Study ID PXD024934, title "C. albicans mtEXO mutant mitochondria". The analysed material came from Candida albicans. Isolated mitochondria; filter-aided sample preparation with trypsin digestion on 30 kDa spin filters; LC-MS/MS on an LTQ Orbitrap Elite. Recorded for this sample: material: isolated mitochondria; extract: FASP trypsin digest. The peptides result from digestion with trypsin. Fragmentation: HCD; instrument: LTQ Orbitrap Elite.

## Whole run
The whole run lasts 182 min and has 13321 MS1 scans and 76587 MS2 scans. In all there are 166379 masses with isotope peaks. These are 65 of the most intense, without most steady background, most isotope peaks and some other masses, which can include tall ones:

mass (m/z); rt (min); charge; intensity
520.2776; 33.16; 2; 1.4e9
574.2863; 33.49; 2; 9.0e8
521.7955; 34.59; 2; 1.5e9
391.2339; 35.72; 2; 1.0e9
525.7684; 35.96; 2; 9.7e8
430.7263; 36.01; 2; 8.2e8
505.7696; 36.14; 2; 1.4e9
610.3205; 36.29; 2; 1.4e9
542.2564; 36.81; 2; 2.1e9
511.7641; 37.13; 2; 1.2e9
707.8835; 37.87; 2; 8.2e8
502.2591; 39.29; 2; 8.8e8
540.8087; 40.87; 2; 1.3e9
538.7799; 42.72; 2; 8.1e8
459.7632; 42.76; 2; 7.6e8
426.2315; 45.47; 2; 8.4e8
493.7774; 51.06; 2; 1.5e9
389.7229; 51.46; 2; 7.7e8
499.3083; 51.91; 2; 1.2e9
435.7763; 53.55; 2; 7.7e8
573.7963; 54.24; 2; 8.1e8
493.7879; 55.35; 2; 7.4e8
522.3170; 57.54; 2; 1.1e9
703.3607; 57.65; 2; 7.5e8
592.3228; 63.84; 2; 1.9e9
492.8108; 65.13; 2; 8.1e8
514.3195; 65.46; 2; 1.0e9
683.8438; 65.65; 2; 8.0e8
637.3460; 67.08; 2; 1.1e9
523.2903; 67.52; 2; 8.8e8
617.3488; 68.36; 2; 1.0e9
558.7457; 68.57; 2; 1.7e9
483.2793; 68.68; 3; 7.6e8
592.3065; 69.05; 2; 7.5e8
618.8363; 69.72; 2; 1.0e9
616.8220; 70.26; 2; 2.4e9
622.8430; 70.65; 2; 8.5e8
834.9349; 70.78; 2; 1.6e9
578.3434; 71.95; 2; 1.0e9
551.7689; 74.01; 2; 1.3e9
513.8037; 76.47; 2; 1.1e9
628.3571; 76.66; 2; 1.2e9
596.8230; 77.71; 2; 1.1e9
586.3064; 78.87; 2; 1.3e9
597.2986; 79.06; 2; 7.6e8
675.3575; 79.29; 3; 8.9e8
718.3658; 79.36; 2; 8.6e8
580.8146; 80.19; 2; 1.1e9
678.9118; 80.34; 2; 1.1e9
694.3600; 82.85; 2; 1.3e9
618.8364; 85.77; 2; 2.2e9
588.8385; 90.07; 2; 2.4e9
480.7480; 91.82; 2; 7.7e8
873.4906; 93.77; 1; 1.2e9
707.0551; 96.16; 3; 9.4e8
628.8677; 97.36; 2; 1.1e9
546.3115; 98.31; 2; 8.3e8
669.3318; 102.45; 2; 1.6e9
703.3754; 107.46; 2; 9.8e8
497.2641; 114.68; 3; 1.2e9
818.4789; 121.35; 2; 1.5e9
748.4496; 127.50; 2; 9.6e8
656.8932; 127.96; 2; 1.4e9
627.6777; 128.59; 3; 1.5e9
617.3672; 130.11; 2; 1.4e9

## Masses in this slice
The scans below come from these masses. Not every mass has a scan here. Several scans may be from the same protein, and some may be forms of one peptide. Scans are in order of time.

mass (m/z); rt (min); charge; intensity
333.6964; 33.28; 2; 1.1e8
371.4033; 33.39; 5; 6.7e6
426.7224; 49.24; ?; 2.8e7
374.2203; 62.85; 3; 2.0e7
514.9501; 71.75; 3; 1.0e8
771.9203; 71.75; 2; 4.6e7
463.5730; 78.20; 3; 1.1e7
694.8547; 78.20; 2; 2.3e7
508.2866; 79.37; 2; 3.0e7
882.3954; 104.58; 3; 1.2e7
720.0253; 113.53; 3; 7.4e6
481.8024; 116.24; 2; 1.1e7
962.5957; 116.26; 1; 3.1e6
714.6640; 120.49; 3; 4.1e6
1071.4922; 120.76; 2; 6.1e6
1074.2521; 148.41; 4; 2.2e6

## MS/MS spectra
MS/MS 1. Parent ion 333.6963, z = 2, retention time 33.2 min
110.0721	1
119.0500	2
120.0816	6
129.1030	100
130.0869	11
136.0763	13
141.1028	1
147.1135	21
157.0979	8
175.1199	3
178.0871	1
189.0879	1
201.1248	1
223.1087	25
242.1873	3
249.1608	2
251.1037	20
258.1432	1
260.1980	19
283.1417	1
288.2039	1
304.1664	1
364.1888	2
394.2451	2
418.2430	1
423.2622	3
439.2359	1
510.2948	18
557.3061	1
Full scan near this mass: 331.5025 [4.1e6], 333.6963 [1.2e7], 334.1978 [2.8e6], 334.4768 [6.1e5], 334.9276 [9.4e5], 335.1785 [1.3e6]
Shortlist: unknown

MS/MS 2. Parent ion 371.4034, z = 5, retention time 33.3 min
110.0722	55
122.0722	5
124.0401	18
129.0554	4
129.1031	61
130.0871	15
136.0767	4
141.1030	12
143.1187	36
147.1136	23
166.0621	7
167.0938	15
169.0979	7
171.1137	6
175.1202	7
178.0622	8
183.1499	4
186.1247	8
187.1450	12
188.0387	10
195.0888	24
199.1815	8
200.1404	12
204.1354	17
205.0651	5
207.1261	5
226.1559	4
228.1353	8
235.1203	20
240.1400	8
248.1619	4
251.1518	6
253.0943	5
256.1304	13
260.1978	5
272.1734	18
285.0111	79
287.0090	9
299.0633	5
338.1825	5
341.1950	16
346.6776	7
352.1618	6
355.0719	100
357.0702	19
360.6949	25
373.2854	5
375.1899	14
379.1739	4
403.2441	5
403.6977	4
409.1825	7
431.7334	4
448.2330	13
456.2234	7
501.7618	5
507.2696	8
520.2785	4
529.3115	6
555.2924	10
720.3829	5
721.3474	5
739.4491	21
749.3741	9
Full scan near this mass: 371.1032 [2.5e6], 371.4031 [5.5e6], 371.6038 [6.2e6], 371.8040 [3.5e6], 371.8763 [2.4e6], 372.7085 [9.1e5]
Shortlist: not identified

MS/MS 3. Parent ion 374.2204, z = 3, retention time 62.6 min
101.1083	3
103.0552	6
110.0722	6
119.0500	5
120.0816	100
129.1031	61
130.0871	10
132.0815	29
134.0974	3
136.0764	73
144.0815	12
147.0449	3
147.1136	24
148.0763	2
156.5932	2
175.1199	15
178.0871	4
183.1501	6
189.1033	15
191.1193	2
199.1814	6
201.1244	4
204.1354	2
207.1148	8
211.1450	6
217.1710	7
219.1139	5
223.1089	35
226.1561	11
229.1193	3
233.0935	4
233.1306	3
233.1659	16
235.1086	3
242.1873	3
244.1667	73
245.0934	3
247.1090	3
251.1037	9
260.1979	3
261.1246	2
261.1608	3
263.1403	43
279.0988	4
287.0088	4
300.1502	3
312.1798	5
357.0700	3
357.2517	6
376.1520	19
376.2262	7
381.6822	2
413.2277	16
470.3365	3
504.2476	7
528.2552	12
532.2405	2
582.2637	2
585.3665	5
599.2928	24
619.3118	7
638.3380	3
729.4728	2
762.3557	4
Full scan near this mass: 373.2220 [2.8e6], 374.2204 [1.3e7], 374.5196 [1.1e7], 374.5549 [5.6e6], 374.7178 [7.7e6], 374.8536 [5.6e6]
Shortlist:
* FLIKPYDPK - 0.95
Ions assigned: 101.1083 (immonium K), 120.0816 (immonium F), 129.1031 (y1-H2O), 130.0871 (y1-NH3), 136.0764 (immonium Y), 147.1136 (y1), 226.1561 (y2-H2O), 233.1306 (internal PY-CO), 233.1659 (a2), 242.1873 (internal IK), 244.1667 (y2), 251.1037 (internal YD-CO), 261.1246 (internal PY), 261.1608 (b2), 279.0988 (internal YD), 376.1520 (internal PYD), 504.2476 (y4-H2O), 619.3118 (y5)

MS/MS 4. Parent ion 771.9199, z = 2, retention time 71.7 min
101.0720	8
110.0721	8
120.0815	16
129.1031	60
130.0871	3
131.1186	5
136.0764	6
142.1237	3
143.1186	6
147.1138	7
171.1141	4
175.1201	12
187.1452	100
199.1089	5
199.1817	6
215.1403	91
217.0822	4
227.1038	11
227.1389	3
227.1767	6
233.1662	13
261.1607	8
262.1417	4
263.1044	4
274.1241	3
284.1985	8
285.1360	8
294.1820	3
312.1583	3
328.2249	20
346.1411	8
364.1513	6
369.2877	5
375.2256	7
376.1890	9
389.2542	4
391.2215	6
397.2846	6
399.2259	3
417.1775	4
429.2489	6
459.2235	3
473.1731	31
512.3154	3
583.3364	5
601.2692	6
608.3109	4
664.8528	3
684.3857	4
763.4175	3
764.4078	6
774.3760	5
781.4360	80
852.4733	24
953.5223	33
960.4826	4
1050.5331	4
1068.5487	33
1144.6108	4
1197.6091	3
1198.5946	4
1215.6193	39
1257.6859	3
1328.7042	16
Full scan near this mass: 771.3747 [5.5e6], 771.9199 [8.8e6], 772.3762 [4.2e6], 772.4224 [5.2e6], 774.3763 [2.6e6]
Shortlist:
* TIIFDTAPTGHTLR - 0.99
Ions assigned: 110.0721 (immonium H), 120.0815 (immonium F), 171.1141 (internal PT-CO), 175.1201 (y1), 187.1452 (a2), 199.1089 (internal PT), 199.1817 (internal II-CO), 215.1403 (b2), 217.0822 (internal DT), 227.1767 (internal II), 233.1662 (internal IF-CO), 261.1607 (internal IF), 263.1044 (internal FD), 328.2249 (b3), 346.1411 (internal FDT-H2O), 364.1513 (internal FDT), 376.1890 (internal IFD), 389.2542 (y3), 391.2215 (y7^2+), 583.3364 (y5), 608.3109 (y11^2+), 664.8528 (y12^2+), 684.3857 (y6), 764.4078 (y7-NH3), 781.4360 (y7), 852.4733 (y8), 953.5223 (y9), 1050.5331 (y10-H2O), 1068.5487 (y10), 1197.6091 (y11-H2O), 1198.5946 (y11-NH3), 1215.6193 (y11), 1328.7042 (y12)

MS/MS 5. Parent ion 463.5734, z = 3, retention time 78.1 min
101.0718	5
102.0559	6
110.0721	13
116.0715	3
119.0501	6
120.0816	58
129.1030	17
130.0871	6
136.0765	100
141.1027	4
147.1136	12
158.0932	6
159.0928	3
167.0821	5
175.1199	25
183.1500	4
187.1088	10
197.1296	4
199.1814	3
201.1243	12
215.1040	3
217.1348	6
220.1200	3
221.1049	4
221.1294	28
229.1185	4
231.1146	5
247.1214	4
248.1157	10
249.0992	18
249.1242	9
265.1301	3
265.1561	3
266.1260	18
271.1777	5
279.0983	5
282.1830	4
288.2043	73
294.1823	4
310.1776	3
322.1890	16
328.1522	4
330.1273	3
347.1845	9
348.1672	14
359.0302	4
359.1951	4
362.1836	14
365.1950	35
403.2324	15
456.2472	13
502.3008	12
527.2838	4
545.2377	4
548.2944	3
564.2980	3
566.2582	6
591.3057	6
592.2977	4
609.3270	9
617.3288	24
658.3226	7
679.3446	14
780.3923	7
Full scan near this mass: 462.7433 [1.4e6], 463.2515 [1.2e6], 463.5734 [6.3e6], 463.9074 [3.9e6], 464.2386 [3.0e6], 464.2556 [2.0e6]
Shortlist:
* QHVPFYDVDIR - 0.99
Ions assigned: 101.0718 (a1), 110.0721 (immonium H), 120.0816 (immonium F), 136.0765 (immonium Y), 158.0932 (y1-NH3), 175.1199 (y1), 187.1088 (internal DV-CO), 197.1296 (internal VP), 201.1243 (internal DI-CO), 215.1040 (internal DV), 229.1185 (internal DI), 248.1157 (b2-H2O), 249.0992 (b2-NH3), 266.1260 (b2), 271.1777 (y2-NH3), 279.0983 (internal YD), 288.2043 (y2), 347.1845 (b3-H2O), 348.1672 (b3-NH3), 365.1950 (b3), 403.2324 (y3), 502.3008 (y4), 591.3057 (b5-H2O), 617.3288 (y5), 780.3923 (y6)

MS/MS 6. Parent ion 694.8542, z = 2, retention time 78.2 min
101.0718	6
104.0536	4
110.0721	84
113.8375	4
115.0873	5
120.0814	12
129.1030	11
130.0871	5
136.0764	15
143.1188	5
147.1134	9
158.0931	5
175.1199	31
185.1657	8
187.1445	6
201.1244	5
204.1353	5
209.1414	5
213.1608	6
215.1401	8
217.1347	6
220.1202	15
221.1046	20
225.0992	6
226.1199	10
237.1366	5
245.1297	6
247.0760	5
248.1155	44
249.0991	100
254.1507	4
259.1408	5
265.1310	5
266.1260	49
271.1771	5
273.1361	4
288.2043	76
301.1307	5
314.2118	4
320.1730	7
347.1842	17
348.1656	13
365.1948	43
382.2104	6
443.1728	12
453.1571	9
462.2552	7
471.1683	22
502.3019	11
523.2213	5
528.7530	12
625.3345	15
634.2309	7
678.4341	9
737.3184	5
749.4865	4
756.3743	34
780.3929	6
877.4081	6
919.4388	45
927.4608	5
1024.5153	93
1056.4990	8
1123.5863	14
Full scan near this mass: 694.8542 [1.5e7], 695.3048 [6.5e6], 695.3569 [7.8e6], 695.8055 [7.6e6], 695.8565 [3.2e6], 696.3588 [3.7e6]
Same neutral mass as scan 5, in a different charge state and at about the same time. Shared peaks include scan 5's b2, b3, y1, y2, y4 and y6.
Shortlist:
* QHVPFYDVDIR - 0.99
Ions assigned: 101.0718 (a1), 110.0721 (immonium H), 120.0814 (immonium F), 136.0764 (immonium Y), 158.0931 (y1-NH3), 175.1199 (y1), 209.1414 (internal HV-CO), 217.1347 (internal PF-CO), 237.1366 (internal HV), 245.1297 (internal PF), 248.1155 (b2-H2O), 249.0991 (b2-NH3), 266.1260 (b2), 271.1771 (y2-NH3), 288.2043 (y2), 347.1842 (b3-H2O), 348.1656 (b3-NH3), 365.1948 (b3), 502.3019 (y4), 523.2213 (internal PFYD), 737.3184 (internal PFYDVD), 780.3929 (y6), 927.4608 (y7), 1024.5153 (y8), 1123.5863 (y9)

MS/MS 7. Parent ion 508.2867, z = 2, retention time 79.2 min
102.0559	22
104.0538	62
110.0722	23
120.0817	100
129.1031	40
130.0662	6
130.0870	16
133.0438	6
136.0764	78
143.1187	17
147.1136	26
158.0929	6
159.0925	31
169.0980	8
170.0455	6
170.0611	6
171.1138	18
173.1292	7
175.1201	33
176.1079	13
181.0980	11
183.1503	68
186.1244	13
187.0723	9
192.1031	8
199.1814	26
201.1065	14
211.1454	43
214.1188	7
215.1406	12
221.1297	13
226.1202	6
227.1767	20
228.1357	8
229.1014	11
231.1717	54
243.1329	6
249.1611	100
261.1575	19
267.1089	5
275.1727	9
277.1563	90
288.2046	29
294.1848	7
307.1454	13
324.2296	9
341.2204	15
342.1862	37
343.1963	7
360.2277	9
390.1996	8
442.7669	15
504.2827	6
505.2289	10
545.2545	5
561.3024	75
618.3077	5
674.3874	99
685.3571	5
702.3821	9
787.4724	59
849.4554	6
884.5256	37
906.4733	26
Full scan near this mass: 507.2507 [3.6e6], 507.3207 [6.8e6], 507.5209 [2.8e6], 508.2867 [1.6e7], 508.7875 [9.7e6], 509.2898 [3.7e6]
Shortlist:
* MPLLGSEIR - 0.99
Ions assigned: 102.0559 (immonium E), 104.0538 (immonium M), 158.0929 (y1-NH3), 175.1201 (y1), 201.1065 (a2), 229.1014 (b2), 288.2046 (y2), 324.2296 (internal PLL), 342.1862 (b3), 442.7669 (y8^2+), 504.2827 (y4), 561.3024 (y5), 674.3874 (y6), 787.4724 (y7), 884.5256 (y8)

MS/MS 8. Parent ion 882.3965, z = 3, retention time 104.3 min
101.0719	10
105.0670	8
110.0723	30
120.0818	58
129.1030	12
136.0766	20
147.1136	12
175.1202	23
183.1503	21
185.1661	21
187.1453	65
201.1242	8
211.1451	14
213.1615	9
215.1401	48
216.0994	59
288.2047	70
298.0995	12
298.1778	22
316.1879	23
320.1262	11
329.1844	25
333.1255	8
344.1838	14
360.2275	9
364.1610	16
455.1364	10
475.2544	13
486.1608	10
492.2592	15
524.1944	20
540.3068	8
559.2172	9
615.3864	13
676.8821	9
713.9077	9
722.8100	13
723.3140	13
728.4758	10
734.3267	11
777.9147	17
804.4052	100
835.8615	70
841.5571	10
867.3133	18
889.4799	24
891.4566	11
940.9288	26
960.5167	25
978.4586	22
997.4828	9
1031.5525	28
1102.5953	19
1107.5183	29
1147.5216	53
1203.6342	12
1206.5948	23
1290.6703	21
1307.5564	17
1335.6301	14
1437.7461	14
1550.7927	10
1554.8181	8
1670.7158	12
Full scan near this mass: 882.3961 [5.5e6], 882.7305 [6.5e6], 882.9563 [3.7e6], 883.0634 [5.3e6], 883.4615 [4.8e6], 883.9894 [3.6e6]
Shortlist:
* FGDNSMIPIPEHC(cam)PMDPTNPYGR - 0.90
Ions assigned: 110.0723 (immonium H), 120.0818 (immonium F), 136.0766 (immonium Y), 175.1202 (y1), 320.1262 (b3), 333.1255 (internal NSM), 364.1610 (internal PEH), 492.2592 (y4), 524.1944 (internal PEHC(cam)), 722.8100 (y12^2+), 723.3140 (y12^2+ isotope), 804.4052 (y7), 835.8615 (y14^2+), 940.9288 (y16^2+), 1147.5216 (y10), 1307.5564 (y11), 1670.7158 (y14)

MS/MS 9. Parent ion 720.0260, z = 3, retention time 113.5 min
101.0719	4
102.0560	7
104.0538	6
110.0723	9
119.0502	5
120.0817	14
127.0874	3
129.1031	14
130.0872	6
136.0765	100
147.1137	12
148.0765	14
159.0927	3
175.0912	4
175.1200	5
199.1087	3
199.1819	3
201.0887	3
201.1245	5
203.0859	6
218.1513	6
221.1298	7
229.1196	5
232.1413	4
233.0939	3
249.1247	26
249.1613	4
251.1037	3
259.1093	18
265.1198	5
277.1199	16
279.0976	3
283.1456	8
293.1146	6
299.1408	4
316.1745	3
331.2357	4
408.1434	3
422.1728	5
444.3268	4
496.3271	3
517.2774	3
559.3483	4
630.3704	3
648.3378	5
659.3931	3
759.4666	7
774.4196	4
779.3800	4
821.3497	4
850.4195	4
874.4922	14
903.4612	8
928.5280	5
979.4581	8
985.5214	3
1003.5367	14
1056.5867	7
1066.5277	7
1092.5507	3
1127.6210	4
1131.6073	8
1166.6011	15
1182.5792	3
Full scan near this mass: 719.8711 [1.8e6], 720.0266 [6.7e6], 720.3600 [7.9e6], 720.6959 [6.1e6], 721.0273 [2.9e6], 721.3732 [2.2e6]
Shortlist:
* KYLDQMAELYEDYHLVK - 0.99
Ions assigned: 101.0719 (immonium Q), 102.0560 (immonium E), 104.0538 (immonium M), 110.0723 (immonium H), 129.1031 (y1-H2O), 130.0872 (y1-NH3), 136.0765 (immonium Y), 147.1137 (y1), 408.1434 (internal YED), 496.3271 (y4), 648.3378 (b5), 659.3931 (y5), 774.4196 (y6), 779.3800 (b6), 850.4195 (b7), 903.4612 (y7), 979.4581 (b8), 1066.5277 (y8), 1092.5507 (b9)

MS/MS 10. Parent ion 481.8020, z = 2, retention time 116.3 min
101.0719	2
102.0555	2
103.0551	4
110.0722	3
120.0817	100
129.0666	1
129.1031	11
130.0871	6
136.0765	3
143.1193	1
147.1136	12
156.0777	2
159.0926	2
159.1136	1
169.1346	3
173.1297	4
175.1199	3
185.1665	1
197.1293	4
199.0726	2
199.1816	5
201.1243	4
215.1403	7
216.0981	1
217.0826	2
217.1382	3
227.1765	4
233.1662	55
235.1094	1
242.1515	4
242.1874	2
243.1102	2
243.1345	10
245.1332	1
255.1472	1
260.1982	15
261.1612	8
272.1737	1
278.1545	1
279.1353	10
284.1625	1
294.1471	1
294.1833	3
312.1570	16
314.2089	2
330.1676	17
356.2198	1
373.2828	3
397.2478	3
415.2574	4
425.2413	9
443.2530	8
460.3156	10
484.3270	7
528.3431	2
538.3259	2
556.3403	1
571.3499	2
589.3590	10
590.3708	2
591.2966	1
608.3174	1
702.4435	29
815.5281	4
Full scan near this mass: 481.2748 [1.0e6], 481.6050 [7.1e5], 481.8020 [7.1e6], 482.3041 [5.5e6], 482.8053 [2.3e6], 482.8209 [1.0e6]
Shortlist:
* FIIESILK - 0.99
Ions assigned: 102.0555 (immonium E), 120.0817 (immonium F), 129.1031 (y1-H2O), 130.0871 (y1-NH3), 147.1136 (y1), 173.1297 (internal SI-CO), 199.0726 (internal ES-H2O), 199.1816 (internal II-CO), 201.1243 (internal SI), 215.1403 (internal IE-CO), 217.0826 (internal ES), 227.1765 (internal II), 233.1662 (a2), 242.1874 (y2-H2O), 243.1345 (internal IE), 260.1982 (y2), 261.1612 (b2), 312.1570 (internal IES-H2O), 314.2089 (internal SIL), 330.1676 (internal IES), 356.2198 (internal IIE), 373.2828 (y3), 443.2530 (internal IIES), 460.3156 (y4), 571.3499 (y5-H2O), 589.3590 (y5), 702.4435 (y6), 815.5281 (y7)

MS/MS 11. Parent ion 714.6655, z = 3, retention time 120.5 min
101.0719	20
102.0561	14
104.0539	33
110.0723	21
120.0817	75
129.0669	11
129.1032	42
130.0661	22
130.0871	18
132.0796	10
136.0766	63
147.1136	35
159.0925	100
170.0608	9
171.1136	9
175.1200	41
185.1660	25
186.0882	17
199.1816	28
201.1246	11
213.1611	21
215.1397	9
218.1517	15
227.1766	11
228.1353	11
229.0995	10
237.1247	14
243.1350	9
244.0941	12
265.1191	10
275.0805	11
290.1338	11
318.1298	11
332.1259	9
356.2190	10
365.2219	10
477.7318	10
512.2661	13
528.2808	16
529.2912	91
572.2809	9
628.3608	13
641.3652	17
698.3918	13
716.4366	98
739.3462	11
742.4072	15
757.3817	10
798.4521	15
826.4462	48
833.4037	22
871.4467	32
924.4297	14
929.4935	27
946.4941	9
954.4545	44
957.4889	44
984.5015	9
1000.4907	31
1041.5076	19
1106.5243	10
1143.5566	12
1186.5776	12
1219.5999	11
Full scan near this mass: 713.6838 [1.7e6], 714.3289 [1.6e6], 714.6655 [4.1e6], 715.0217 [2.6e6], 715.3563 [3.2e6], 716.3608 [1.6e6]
Shortlist:
* LGPMMSMLGGGGQGQQDMFAK at M+1 - 0.90
Ions assigned: 101.0719 (immonium Q), 104.0539 (immonium M), 120.0817 (immonium F), 129.1032 (y1-H2O), 130.0871 (y1-NH3), 147.1136 (y1), 171.1136 (b2), 201.1246 (y2-NH3), 218.1517 (y2), 365.2219 (y3), 739.3462 (y6), 924.4297 (y8)

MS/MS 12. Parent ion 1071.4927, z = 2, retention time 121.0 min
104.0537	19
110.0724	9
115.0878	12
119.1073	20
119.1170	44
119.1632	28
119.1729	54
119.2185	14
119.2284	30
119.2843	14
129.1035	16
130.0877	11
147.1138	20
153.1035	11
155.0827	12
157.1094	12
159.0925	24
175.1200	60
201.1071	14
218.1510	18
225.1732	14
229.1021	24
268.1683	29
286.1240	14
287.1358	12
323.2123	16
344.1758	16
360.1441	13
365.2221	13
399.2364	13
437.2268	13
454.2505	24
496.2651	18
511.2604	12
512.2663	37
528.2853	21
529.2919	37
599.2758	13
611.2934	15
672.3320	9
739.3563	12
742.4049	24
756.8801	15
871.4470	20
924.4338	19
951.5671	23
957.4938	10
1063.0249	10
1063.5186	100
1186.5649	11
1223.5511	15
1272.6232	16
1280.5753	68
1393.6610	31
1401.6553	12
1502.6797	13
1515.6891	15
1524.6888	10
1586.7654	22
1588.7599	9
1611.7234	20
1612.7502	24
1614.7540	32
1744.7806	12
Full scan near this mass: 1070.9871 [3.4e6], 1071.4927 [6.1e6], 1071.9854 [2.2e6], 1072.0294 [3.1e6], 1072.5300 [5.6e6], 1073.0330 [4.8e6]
Shortlist:
* LGPMMSMLGGGGQGQQDMFAK at M+1 - 0.99
Ions assigned: 104.0537 (immonium M), 129.1035 (y1-H2O), 130.0877 (y1-NH3), 147.1138 (y1), 153.1035 (b2-H2O), 218.1510 (y2), 268.1683 (b3), 286.1240 (internal GPM), 360.1441 (internal PMM), 365.2221 (y3), 496.2651 (y4), 599.2758 (b6-H2O), 611.2934 (y5), 739.3563 (y6), 924.4338 (y8), 1223.5511 (y12), 1280.5753 (y13), 1393.6610 (y14), 1524.6888 (y15), 1611.7234 (y16)

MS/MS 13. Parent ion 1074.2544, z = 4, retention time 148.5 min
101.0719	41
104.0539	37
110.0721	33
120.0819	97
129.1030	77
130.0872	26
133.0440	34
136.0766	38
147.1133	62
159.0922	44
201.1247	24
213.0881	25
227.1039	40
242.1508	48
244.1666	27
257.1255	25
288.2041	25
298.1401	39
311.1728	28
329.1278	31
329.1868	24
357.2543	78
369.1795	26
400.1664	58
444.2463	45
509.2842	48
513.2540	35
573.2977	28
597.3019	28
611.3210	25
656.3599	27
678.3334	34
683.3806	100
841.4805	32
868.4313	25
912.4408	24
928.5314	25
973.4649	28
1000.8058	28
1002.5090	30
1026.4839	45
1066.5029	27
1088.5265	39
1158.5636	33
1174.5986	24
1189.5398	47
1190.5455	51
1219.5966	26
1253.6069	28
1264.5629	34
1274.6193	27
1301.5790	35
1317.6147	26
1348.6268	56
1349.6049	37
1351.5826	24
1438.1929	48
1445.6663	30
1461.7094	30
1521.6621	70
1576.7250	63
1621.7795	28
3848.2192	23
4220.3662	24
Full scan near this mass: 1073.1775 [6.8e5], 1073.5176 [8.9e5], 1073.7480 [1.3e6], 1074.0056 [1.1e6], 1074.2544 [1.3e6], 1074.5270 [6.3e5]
Shortlist:
* KVEGLSNLSC(cam)MEIDPEAAMSDLQQQAQQYNNDPNDPLK at M+3 - 0.85
Ions assigned: 101.0719 (immonium Q), 104.0539 (immonium M), 129.1030 (y1-H2O), 130.0872 (y1-NH3), 133.0440 (immonium C(cam)), 136.0766 (immonium Y), 147.1133 (y1), 298.1401 (internal PEA), 357.2543 (y3), 369.1795 (internal PEAA), 683.3806 (y6), 841.4805 (b8), 912.4408 (y8), 1026.4839 (y9), 1088.5265 (b10), 1189.5398 (y10), 1190.5455 (y10 isotope), 1219.5966 (b11), 1317.6147 (y11), 1348.6268 (b12), 1349.6049 (y24-NH3^2+), 1445.6663 (y12), 1461.7094 (b13), 1576.7250 (b14)

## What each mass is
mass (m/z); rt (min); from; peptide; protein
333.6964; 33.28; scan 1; unlabelled; -
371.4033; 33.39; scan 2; unlabelled; -
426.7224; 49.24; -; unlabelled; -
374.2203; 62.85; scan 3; FLIKPYDPK; GET3
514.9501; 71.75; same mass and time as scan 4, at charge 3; TIIFDTAPTGHTLR; GET3
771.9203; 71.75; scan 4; TIIFDTAPTGHTLR; GET3
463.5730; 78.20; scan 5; QHVPFYDVDIR; GAL10
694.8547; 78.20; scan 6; QHVPFYDVDIR; GAL10
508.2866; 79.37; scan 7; MPLLGSEIR; GET3
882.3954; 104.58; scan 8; FGDNSMIPIPEHC(cam)PMDPTNPYGR; GAL10
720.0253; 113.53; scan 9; KYLDQMAELYEDYHLVK; GET3
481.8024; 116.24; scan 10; FIIESILK; GAL10
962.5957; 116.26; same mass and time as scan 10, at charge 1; FIIESILK; GAL10
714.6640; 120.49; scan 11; LGPMMSMLGGGGQGQQDMFAK at M+1; GET3
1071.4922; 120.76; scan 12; LGPMMSMLGGGGQGQQDMFAK at M+1; GET3
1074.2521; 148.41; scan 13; KVEGLSNLSC(cam)MEIDPEAAMSDLQQQAQQYNNDPNDPLK at M+3; GET3

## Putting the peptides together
- Scans 3, 4, 7, 9, 11, 12 and 13: 6 peptides of ATPase GET3 (GET3, P0CB54). These scans cover residues 76-113, 158-171, 193-213, 294-319 and 330-338 of its 350 residues.
- Scans 5, 6, 8 and 10: 3 peptides of Bifunctional protein GAL10 (GAL10, A0A1D8PCN0). These scans cover residues 53-63, 137-159 and 162-169 of its 675 residues.